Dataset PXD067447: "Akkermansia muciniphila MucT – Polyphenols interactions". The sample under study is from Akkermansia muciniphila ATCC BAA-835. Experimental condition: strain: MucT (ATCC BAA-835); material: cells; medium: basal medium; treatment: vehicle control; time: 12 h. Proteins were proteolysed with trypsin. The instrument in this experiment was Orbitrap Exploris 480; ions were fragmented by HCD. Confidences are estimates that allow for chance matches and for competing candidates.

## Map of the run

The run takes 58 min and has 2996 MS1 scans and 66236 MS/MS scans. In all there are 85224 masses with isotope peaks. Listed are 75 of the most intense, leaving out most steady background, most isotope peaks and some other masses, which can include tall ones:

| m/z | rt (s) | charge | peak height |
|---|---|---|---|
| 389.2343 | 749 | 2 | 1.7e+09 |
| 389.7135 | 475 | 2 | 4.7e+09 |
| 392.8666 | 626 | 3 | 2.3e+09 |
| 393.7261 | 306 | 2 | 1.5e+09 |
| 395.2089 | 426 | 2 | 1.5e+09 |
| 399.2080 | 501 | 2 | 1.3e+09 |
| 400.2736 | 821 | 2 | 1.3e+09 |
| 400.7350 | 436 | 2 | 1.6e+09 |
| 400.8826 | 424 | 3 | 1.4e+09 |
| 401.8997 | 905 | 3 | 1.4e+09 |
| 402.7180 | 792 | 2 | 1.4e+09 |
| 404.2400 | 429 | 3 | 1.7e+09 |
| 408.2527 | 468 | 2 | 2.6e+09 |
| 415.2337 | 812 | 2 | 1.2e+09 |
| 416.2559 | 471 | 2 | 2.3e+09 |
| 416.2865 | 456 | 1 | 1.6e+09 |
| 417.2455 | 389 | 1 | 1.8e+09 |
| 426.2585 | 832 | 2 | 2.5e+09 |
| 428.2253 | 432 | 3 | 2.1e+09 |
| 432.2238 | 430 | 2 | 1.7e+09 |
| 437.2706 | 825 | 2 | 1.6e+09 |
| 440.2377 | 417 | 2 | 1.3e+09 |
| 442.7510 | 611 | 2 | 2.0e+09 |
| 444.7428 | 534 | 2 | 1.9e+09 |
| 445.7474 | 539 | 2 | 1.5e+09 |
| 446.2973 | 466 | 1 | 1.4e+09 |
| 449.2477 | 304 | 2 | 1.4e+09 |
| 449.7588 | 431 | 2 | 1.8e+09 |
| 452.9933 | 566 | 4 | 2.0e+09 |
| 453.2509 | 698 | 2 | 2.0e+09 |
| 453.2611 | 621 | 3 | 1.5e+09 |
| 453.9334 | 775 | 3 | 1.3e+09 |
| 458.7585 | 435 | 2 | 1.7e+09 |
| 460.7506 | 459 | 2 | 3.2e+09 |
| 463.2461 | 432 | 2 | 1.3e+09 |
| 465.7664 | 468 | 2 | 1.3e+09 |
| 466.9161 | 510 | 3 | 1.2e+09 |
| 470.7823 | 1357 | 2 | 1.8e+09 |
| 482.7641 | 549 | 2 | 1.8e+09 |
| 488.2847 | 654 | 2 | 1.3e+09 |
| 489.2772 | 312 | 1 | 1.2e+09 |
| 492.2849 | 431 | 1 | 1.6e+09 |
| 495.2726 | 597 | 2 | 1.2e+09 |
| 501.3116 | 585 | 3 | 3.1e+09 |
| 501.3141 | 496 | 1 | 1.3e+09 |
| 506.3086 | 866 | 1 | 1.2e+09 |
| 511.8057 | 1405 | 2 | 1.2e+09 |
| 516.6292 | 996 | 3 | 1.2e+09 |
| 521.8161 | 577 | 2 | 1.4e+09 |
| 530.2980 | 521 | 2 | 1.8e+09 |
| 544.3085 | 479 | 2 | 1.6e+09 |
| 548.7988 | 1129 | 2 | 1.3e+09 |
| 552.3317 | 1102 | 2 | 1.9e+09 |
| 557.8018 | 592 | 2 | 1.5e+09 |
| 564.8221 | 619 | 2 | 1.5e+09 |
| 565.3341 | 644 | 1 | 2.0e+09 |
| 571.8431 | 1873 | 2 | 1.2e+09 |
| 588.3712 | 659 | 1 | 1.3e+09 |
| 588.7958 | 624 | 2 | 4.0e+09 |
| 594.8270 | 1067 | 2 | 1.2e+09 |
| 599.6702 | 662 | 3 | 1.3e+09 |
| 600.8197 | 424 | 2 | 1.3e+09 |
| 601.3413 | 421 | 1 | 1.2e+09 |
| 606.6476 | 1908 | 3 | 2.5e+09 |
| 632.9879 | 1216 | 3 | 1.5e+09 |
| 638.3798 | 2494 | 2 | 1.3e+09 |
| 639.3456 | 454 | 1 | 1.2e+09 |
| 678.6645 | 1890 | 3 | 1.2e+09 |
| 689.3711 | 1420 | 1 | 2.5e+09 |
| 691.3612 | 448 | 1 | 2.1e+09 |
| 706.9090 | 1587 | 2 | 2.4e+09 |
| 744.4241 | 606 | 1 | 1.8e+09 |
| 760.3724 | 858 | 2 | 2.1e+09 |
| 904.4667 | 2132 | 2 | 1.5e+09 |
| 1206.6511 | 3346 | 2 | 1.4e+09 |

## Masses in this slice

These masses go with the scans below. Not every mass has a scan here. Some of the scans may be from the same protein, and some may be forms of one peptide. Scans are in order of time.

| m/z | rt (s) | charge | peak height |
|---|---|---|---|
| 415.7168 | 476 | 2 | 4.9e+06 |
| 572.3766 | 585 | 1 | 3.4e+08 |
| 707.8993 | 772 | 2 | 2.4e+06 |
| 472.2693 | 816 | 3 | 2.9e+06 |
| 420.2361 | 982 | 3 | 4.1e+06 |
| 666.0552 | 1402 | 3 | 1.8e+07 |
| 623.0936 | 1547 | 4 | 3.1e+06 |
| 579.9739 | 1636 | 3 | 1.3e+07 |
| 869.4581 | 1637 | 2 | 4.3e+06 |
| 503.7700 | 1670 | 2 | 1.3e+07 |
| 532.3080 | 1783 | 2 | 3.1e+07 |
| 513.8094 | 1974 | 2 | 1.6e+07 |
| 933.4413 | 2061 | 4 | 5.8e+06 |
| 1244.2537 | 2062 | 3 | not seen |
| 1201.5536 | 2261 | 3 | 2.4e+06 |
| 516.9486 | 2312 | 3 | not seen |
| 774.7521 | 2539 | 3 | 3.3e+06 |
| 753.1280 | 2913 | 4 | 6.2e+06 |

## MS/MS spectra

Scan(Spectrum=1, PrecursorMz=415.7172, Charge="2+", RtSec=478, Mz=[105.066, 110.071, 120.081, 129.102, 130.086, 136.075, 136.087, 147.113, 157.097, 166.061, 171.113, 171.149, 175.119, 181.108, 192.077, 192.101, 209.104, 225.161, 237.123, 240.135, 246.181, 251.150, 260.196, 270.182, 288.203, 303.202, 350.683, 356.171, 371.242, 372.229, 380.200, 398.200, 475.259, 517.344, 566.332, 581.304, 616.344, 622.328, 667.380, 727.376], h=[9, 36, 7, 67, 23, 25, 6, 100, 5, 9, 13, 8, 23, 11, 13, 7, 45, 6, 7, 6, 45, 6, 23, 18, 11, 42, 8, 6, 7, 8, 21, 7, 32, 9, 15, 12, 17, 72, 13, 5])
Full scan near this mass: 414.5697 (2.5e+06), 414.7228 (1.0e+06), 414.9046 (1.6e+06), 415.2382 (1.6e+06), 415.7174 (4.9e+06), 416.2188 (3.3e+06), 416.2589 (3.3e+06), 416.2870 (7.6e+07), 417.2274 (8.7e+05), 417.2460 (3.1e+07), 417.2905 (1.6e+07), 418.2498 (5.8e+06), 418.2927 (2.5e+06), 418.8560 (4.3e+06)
Interpreted peaks: 110.071 (imm. H) | 120.081 (imm. F) | 175.119 (y1) | 181.108 (a2) | 209.104 (b2) | 356.171 (b3) | 380.200 (y7^2) | 475.259 (y5) | 622.328 (y6)
Shortlist:
1. AHFGATAR (95%)

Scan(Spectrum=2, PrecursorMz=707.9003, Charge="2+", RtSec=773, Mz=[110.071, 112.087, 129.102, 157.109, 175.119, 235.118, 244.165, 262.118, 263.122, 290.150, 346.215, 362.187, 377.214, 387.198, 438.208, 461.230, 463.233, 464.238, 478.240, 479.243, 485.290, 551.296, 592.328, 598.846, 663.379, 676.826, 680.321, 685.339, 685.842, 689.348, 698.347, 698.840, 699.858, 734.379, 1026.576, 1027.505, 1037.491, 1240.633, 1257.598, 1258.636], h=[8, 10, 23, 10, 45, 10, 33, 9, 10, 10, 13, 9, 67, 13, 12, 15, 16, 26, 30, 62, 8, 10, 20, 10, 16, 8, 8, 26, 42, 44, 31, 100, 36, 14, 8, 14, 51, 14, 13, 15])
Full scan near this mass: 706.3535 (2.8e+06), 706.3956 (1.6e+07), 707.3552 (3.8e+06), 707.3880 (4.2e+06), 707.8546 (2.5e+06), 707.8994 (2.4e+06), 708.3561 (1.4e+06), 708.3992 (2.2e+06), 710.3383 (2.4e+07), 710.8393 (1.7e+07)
Interpreted peaks: 112.087 (imm. R-17) | 157.109 (y1-18) | 175.119 (y1) | 290.150 (b3) | 485.290 (y4) | 598.846 (y11^2) | 1026.576 (y9)
Shortlist:
1. FAAVNGELKPGRR (90%)
Probably mixed in: RTEYAISTDTTR, charge 2, m/z 707.35; its peaks: 377.214 (y3) | 387.198 (b3) | 680.321 (y6) | 734.379 (b6) | 1027.505 (y9) | 1037.491 (b9) | 1257.598 (y11)

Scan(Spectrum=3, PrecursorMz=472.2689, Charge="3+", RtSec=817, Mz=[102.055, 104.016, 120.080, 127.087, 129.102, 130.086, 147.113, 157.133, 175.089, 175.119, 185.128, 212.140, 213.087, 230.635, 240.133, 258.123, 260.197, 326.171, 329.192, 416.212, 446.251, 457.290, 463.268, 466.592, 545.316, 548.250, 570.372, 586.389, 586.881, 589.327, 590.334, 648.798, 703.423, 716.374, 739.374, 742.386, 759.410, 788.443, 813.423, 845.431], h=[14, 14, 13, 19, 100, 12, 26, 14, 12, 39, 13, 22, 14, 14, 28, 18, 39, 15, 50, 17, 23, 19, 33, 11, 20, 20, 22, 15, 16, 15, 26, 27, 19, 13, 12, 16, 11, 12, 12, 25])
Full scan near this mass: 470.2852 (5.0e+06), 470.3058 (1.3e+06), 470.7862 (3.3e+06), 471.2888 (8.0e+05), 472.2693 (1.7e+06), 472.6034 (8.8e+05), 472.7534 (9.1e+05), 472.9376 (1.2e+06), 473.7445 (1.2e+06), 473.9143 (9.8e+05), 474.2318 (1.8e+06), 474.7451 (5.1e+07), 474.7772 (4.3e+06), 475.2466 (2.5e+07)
Interpreted peaks: 102.055 (imm. E) | 120.080 (imm. F) | 175.119 (y1) | 329.192 (y3) | 446.251 (b4) | 457.290 (y4) | 466.592 (prec-17^3) | 545.316 (b5) | 570.372 (y5) | 716.374 (b7) | 845.431 (b8)
Shortlist:
1. RFAAVNGELKPGR (99%)

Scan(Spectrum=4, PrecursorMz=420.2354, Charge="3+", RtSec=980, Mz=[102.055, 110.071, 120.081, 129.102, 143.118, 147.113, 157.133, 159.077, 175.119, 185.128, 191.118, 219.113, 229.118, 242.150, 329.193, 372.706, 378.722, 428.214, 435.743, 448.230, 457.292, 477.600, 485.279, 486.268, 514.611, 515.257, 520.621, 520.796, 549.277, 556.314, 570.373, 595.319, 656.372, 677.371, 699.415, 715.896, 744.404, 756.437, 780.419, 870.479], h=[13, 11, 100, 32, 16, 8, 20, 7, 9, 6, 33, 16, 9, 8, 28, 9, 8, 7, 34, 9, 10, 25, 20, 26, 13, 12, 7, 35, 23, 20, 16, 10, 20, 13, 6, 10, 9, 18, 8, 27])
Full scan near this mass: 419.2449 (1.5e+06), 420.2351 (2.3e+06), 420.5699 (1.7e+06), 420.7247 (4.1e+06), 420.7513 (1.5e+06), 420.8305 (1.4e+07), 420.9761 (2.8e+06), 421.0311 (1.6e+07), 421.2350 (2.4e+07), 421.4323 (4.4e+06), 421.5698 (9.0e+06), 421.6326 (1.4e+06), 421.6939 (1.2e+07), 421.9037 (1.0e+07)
Compared with scan 3, the neutral mass is about 156.10 Da lighter. The peaks in common include scan 3's y1, y3, y4 and y5.
Interpreted peaks: 102.055 (imm. E) | 120.081 (imm. F) | 175.119 (y1) | 191.118 (a2) | 219.113 (b2) | 242.150 (int. AAV) | 329.193 (y3) | 378.722 (y7^2) | 435.743 (y8^2) | 457.292 (y4) | 485.279 (y9^2) | 520.796 (y10^2) | 556.314 (y11^2) | 570.373 (y5) | 699.415 (y6) | 756.437 (y7) | 870.479 (y8)
Shortlist:
1. FAAVNGELKPGR (99%)
Probably mixed in: IDAQLESGDRKPIKTWSR, charge 5, m/z 420.83; its peaks: 229.118 (b2) | 428.214 (b4) | 448.230 (y3) | 549.277 (y4) | 677.371 (y5)

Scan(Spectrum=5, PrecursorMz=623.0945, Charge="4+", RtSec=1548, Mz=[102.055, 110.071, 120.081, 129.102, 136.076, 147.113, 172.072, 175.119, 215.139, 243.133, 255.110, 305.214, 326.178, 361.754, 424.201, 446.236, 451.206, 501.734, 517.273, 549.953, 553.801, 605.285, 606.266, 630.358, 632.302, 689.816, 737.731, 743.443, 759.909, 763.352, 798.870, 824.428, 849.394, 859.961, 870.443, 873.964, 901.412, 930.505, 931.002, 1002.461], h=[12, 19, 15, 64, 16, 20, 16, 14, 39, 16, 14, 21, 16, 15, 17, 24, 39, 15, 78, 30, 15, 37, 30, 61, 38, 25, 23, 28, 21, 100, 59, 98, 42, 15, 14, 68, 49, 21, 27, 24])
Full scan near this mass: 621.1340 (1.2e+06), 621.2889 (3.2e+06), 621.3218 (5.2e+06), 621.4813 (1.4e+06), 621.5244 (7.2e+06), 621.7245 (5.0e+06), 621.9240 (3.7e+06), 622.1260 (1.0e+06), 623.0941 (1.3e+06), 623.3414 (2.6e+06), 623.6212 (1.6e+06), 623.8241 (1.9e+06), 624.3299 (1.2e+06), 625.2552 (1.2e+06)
Interpreted peaks: 102.055 (imm. E) | 110.071 (imm. H) | 175.119 (y1) | 446.236 (y4) | 517.273 (y5) | 549.953 (b16^3) | 630.358 (y6) | 743.443 (y7) | 759.909 (b15^2) | 824.428 (b16^2) | 873.964 (b17^2) | 930.505 (b18^2) | 931.002 (b18^2+i)
Shortlist:
1. RGKPVVLAASTHDGEEVLIAEAAR (90%)

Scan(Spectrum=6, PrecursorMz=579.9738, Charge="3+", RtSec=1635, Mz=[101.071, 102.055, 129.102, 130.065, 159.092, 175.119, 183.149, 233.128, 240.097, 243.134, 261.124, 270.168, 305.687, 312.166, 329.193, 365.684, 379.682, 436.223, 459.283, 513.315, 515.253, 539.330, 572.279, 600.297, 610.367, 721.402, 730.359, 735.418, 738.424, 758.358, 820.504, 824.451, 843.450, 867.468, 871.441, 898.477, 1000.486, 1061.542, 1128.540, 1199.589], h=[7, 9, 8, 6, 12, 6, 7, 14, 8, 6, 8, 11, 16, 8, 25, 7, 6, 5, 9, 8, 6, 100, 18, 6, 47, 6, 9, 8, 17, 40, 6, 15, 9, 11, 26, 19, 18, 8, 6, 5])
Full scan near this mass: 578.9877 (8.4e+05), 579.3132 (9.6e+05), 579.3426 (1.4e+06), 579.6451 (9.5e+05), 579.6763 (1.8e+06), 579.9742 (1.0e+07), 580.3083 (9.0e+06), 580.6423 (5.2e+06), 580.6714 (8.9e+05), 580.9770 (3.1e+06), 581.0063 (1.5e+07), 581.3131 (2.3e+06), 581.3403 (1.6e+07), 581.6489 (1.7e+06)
Interpreted peaks: 101.071 (imm. Q) | 102.055 (imm. E) | 159.092 (imm. W) | 175.119 (y1) | 243.134 (int. LE) | 270.168 (y5^2) | 305.687 (y6^2) | 312.166 (y3-17) | 329.193 (y3) | 379.682 (b6^2) | 436.223 (b7^2) | 515.253 (b4) | 539.330 (y5) | 572.279 (b5) | 600.297 (b10^2) | 610.367 (y6) | 721.402 (y7-17) | 730.359 (a6) | 738.424 (y7) | 758.358 (b6) | 843.450 (a7) | 867.468 (y8) | 871.441 (b7) | 1000.486 (b8) | 1128.540 (b9) | 1199.589 (b10)
Shortlist:
1. RTEQGWLEQAPLPGR (99%)

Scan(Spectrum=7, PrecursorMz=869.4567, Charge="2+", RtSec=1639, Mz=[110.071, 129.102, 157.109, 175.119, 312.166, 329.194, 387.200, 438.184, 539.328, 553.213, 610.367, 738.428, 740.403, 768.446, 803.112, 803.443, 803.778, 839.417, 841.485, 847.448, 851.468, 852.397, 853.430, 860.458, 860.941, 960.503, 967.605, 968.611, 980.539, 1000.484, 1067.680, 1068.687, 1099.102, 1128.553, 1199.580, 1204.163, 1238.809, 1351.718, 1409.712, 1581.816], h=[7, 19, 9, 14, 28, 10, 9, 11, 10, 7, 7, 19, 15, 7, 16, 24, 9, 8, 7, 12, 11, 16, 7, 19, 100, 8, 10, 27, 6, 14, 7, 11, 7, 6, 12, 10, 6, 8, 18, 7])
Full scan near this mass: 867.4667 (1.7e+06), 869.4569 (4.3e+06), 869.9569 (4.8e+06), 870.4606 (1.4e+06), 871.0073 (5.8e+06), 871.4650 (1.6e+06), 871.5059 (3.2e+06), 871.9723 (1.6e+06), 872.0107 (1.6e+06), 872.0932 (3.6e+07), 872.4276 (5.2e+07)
Same neutral mass as scan 6, in a different charge state and at about the same time. Recurring here: that scan's b8, b9, b10, y1, y3, y5, y6 and y7.
Interpreted peaks: 157.109 (y1-18) | 175.119 (y1) | 312.166 (y3-17) | 329.194 (y3) | 387.200 (b3) | 539.328 (y5) | 610.367 (y6) | 738.428 (y7) | 853.430 (b7-18) | 860.458 (prec-18^2) | 860.941 (prec-17^2) | 980.539 (y9) | 1000.484 (b8) | 1128.553 (b9) | 1199.580 (b10) | 1351.718 (y12) | 1409.712 (b12) | 1581.816 (y14)
Shortlist:
1. RTEQGWLEQAPLPGR (99%)

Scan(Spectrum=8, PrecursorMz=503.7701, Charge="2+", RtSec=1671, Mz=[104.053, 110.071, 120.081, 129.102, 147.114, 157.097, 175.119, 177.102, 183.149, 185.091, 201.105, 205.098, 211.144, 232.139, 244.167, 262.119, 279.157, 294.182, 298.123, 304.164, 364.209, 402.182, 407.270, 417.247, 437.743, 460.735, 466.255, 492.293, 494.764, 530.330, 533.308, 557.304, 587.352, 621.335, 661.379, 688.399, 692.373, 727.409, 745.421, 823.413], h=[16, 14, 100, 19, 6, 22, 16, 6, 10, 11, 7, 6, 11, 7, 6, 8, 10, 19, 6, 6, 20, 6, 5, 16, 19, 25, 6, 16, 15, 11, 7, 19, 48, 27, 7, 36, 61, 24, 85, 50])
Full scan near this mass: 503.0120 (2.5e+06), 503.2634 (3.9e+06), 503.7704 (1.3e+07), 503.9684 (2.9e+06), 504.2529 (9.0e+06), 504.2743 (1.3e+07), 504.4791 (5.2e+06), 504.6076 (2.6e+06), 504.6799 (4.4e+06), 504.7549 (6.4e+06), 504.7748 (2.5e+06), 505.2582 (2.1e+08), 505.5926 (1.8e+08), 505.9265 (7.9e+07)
Interpreted peaks: 120.081 (imm. F) | 175.119 (y1) | 177.102 (int. GF-28) | 205.098 (int. GF) | 262.119 (b3) | 294.182 (y5^2) | 304.164 (y2) | 364.209 (y7-18^2) | 402.182 (b5-18) | 417.247 (y3) | 437.743 (y8-18^2) | 466.255 (y9-18^2) | 494.764 (prec-18^2) | 530.330 (y4) | 587.352 (y5) | 688.399 (y6) | 727.409 (y7-18) | 745.421 (y7)
Shortlist:
1. GGFGTGLLER (99%)
Probably mixed in: SPMAEGLFR, charge 2, m/z 504.25; its peaks: 185.091 (b2) | 492.293 (y4) | 621.335 (y5) | 692.373 (y6) | 823.413 (y7)

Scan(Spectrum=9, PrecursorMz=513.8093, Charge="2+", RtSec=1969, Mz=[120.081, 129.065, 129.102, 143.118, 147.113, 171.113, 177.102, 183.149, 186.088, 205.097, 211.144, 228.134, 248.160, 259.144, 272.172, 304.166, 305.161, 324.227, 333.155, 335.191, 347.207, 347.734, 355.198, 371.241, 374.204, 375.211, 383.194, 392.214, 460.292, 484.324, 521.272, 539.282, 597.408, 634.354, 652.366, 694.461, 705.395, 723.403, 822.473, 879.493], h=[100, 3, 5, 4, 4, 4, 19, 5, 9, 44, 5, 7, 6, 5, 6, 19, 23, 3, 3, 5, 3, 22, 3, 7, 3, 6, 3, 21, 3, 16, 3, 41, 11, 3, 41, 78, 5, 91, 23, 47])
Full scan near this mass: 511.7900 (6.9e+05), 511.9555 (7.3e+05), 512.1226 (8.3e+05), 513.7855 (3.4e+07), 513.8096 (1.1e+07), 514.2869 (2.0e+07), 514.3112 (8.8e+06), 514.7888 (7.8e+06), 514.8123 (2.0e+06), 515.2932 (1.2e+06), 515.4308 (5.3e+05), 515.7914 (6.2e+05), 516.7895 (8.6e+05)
Interpreted peaks: 120.081 (imm. F) | 129.065 (b2) | 186.088 (b3) | 272.172 (y2) | 305.161 (a4) | 324.227 (int. PLI) | 333.155 (b4) | 347.734 (y6^2) | 371.241 (y3) | 484.324 (y4) | 597.408 (y5) | 694.461 (y6)
Shortlist:
1. AGGFPLIVPR (99%)
Probably mixed in: FGVALFGSTK, charge 2, m/z 513.79; its peaks: 147.113 (y1) | 205.097 (b2) | 248.160 (y2) | 304.166 (b3) | 335.191 (y3) | 392.214 (y4) | 539.282 (y5) | 652.366 (y6) | 723.403 (y7) | 822.473 (y8) | 879.493 (y9)

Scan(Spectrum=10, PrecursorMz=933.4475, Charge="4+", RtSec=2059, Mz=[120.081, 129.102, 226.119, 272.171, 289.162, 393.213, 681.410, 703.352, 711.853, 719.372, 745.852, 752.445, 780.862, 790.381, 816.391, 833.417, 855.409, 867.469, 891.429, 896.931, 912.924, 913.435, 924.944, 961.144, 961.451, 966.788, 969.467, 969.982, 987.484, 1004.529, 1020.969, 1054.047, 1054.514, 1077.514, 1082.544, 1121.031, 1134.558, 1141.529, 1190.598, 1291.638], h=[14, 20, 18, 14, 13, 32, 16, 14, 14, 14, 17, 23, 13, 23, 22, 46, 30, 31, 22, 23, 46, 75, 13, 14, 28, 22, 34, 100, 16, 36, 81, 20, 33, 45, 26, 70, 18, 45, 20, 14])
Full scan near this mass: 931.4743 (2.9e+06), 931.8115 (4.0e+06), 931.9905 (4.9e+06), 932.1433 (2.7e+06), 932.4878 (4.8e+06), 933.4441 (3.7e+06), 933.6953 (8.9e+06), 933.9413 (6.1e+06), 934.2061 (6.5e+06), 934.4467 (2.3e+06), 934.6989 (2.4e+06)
Interpreted peaks: 120.081 (imm. F) | 226.119 (int. PQ) | 272.171 (y2) | 393.213 (b3) | 681.410 (y7) | 703.352 (y13-17^2) | 711.853 (y13^2) | 719.372 (b6) | 745.852 (b13^2) | 752.445 (y8) | 780.862 (b14-17^2) | 790.381 (y22^3) | 816.391 (b7-17) | 833.417 (b7) | 855.409 (y16^2) | 867.469 (y9) | 912.924 (y17^2) | 913.435 (b8-17) | 966.788 (y27^3) | 969.467 (y18^2) | 987.484 (b9) | 1004.529 (y10) | 1020.969 (y19^2) | 1077.514 (y20^2) | 1121.031 (y21^2) | 1134.558 (b10) | 1190.598 (y11) | 1291.638 (y12)
Shortlist:
1. KYTPQTNPGFNNQSLCLDTADMTWHDAGPIAAPR (90%)

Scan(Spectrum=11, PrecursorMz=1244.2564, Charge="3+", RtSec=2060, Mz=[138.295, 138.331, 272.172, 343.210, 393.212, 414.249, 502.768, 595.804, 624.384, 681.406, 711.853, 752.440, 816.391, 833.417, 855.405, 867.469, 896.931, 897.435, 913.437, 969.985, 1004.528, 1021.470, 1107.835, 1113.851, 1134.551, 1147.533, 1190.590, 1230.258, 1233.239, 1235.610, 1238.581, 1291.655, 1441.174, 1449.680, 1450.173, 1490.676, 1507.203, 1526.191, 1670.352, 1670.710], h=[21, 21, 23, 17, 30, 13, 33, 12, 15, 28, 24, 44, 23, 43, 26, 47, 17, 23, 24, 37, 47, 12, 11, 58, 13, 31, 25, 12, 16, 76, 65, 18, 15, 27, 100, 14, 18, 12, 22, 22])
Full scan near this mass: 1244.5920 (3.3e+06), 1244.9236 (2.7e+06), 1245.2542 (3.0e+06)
Same neutral mass as scan 10, in a different charge state and at about the same time. Recurring here: that scan's y7, y8, y9, y10, y11, y12, y13^2 and y16^2.
Interpreted peaks: 272.172 (y2) | 343.210 (y3) | 393.212 (b3) | 414.249 (y4) | 502.768 (y10^2) | 595.804 (y11^2) | 624.384 (y6) | 681.406 (y7) | 711.853 (y13^2) | 752.440 (y8) | 816.391 (b7-17) | 833.417 (b7) | 855.405 (y16^2) | 867.469 (y9) | 913.437 (b8-17) | 1004.528 (y10) | 1134.551 (b10) | 1190.590 (y11) | 1238.581 (prec-17^3) | 1291.655 (y12) | 1441.174 (y27-17^2) | 1449.680 (y27^2)
Shortlist:
1. KYTPQTNPGFNNQSLCLDTADMTWHDAGPIAAPR (90%)

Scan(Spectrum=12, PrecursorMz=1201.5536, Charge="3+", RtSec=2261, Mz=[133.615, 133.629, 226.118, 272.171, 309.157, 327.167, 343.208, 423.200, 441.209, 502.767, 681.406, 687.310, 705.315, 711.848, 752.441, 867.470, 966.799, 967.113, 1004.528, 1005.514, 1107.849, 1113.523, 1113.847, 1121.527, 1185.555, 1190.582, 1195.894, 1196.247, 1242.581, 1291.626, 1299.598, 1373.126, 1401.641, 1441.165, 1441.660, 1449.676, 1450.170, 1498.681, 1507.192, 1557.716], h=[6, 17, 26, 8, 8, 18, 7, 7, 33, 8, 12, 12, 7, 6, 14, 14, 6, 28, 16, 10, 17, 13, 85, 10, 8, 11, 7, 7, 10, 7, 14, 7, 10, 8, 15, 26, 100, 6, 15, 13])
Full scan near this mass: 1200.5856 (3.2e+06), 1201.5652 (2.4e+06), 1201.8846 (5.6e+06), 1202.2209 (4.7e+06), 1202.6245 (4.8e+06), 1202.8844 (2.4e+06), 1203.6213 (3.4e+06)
Compared with scan 11, this peptide measures about 128.11 Da lighter. Shared peaks include scan 11's y3, y7, y8, y9, y10, y10^2, y13^2 and y27^2. Shifted by that mass: that scan's b7 to 705.315 (b6 here).
Interpreted peaks: 226.118 (int. AGP) | 272.171 (y2) | 309.157 (int. TPQ-18) | 327.167 (int. TPQ) | 343.208 (y3) | 441.209 (int. PQTN) | 502.767 (y10^2) | 681.406 (y7) | 687.310 (b6-18) | 705.315 (b6) | 711.848 (y13^2) | 752.441 (y8) | 867.470 (y9) | 1004.528 (y10) | 1113.523 (y31^3) | 1195.894 (prec-17^3) | 1441.165 (y27-17^2) | 1441.660 (y27-17^2+i) | 1449.676 (y27^2)
Shortlist:
1. YTPQTNPGFNNQSLCLDTADMTWHDAGPIAAPR (90%)

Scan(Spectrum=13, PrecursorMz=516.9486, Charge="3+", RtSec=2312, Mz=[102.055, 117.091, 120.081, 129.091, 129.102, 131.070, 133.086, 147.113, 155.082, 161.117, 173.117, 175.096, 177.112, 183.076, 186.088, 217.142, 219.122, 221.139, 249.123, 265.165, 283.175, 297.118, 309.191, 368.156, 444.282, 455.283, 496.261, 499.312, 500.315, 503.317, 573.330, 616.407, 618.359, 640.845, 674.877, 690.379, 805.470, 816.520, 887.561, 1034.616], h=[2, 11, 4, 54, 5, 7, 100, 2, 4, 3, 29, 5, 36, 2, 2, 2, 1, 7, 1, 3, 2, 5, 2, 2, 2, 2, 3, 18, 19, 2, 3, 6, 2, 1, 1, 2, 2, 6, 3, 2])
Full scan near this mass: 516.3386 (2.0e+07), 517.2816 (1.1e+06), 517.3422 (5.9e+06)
Interpreted peaks: 102.055 (a1) | 120.081 (imm. F) | 129.102 (y1-18) | 147.113 (y1) | 183.076 (b2-18) | 297.118 (b3-18) | 368.156 (b4-18) | 444.282 (y8^2) | 503.317 (y4) | 573.330 (y10-18^2) | 616.407 (y5) | 674.877 (y12^2) | 816.520 (y7) | 887.561 (y8) | 1034.616 (y9)
Shortlist:
1. EANAEFASILDKLK (90%)

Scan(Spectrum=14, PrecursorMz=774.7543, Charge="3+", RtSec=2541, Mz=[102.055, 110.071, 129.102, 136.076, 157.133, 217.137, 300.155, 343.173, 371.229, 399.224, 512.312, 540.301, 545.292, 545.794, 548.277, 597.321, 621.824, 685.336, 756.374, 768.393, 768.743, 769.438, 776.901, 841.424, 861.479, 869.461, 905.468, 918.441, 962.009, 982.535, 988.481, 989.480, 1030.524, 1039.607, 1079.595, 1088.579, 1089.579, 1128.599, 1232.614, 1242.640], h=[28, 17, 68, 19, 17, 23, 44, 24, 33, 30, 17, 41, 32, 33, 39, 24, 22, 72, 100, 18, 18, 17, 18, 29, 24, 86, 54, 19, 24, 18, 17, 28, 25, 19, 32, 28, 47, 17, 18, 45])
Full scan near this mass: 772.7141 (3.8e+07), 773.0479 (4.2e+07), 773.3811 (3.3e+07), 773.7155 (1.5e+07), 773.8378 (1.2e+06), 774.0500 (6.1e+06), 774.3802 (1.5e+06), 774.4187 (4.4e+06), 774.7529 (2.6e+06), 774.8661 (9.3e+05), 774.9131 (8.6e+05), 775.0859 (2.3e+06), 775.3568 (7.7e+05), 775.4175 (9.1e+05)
Interpreted peaks: 102.055 (imm. E) | 110.071 (imm. H) | 157.133 (a2) | 300.155 (b3) | 343.173 (y6^2) | 371.229 (a4) | 399.224 (b4) | 512.312 (b5) | 540.301 (y10^2) | 548.277 (y5) | 597.321 (y11^2) | 621.824 (b11^2) | 685.336 (y6) | 756.374 (y7) | 768.393 (y14-17^2) | 768.743 (prec-17^3) | 769.438 (b7) | 776.901 (y14^2) | 841.424 (y15^2) | 869.461 (y8) | 905.468 (y16^2) | 962.009 (y17^2) | 982.535 (y9) | 1079.595 (y10) | 1128.599 (b10) | 1242.640 (b11)
Shortlist:
1. LADVLKEMLDNPLLAHAQSSR at M+1 (99%)

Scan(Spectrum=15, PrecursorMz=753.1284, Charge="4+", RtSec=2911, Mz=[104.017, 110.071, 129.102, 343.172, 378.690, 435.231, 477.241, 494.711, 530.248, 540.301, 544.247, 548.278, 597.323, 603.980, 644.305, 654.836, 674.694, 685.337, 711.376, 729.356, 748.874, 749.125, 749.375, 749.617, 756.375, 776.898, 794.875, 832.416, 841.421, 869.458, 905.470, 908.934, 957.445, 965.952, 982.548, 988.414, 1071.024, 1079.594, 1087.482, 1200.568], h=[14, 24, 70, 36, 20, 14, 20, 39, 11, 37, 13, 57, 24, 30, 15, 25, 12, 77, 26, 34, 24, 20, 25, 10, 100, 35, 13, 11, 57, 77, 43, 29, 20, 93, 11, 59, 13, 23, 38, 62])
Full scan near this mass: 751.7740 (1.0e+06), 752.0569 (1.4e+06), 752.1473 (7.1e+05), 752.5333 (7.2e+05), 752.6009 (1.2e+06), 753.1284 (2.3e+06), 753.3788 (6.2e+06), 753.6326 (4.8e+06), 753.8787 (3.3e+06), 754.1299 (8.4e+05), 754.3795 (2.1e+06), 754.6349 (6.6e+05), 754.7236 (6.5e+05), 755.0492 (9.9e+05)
Interpreted peaks: 110.071 (imm. H) | 343.172 (y6^2) | 378.690 (y7^2) | 435.231 (y8^2) | 477.241 (y4) | 494.711 (b8^2) | 530.248 (b13^3) | 540.301 (y10^2) | 544.247 (b9^2) | 548.278 (y5) | 597.323 (y11^2) | 603.980 (y16^3) | 644.305 (b16^3) | 654.836 (y12^2) | 674.694 (y18^3) | 685.337 (y6) | 711.376 (y13^2) | 729.356 (b12^2) | 748.874 (prec-17^4) | 749.125 (prec-17^4+i) | 749.375 (prec-17^4+2i) | 756.375 (y7) | 776.898 (y14^2) | 794.875 (b13^2) | 832.416 (y15-18^2) | 841.421 (y15^2) | 869.458 (y8) | 905.470 (y16^2) | 908.934 (b15^2) | 957.445 (b16-17^2) | 965.952 (b16^2) | 982.548 (y9) | 988.414 (b8) | 1071.024 (b18^2) | 1079.594 (y10) | 1087.482 (b9) | 1200.568 (b10)
Shortlist:
1. C[+71.0371]DENRLADVLKEMLDNPLLAHAQSSR (65%)
2. another sequence or form (35%)

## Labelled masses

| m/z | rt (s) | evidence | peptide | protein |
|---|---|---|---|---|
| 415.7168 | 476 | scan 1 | AHFGATAR | 3-deoxy-D-manno-octulosonic acid transferase (B2UNU2) |
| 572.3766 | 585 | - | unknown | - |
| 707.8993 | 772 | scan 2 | FAAVNGELKPGRR | Kelch repeat-containing protein (B2UKX4) |
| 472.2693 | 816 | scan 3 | RFAAVNGELKPGR | Kelch repeat-containing protein (B2UKX4) |
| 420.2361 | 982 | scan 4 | FAAVNGELKPGR | Kelch repeat-containing protein (B2UKX4) |
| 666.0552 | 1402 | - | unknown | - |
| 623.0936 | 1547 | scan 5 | RGKPVVLAASTHDGEEVLIAEAAR | 3-deoxy-D-manno-octulosonic acid transferase (B2UNU2) |
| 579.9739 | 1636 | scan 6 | RTEQGWLEQAPLPGR | Kelch repeat-containing protein (B2UKX4) |
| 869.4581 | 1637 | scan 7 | RTEQGWLEQAPLPGR | Kelch repeat-containing protein (B2UKX4) |
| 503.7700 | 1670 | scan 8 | GGFGTGLLER | 3-deoxy-D-manno-octulosonic acid transferase (B2UNU2) |
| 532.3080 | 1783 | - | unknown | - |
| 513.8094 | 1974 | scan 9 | AGGFPLIVPR | 3-deoxy-D-manno-octulosonic acid transferase (B2UNU2) |
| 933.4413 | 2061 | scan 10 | KYTPQTNPGFNNQSLCLDTADMTWHDAGPIAAPR | Kelch repeat-containing protein (B2UKX4) |
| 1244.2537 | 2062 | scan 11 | KYTPQTNPGFNNQSLCLDTADMTWHDAGPIAAPR | Kelch repeat-containing protein (B2UKX4) |
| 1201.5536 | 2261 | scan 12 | YTPQTNPGFNNQSLCLDTADMTWHDAGPIAAPR | Kelch repeat-containing protein (B2UKX4) |
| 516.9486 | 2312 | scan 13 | EANAEFASILDKLK | 3-deoxy-D-manno-octulosonic acid transferase (B2UNU2) |
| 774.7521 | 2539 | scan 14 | LADVLKEMLDNPLLAHAQSSR at M+1 | 3-deoxy-D-manno-octulosonic acid transferase (B2UNU2) |
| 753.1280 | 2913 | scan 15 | C[+71.0371]DENRLADVLKEMLDNPLLAHAQSSR (uncertain) | 3-deoxy-D-manno-octulosonic acid transferase (B2UNU2), if the peptide is right |

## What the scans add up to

- Scans 1, 5, 8, 9, 13 and 14: 6 peptides of 3-deoxy-D-manno-octulosonic acid transferase (Amuc_0474, B2UNU2). These scans cover residues 33-42, 224-261, 263-272, 381-401 and 408-415 of its 428 residues. Scan 15 may belong here too.
- Scans 2, 3, 4, 6, 7, 10, 11 and 12: 6 peptides of Kelch repeat-containing protein (Amuc_1425, B2UKX4). These scans cover residues 163-177, 260-293 and 304-317 of its 327 residues.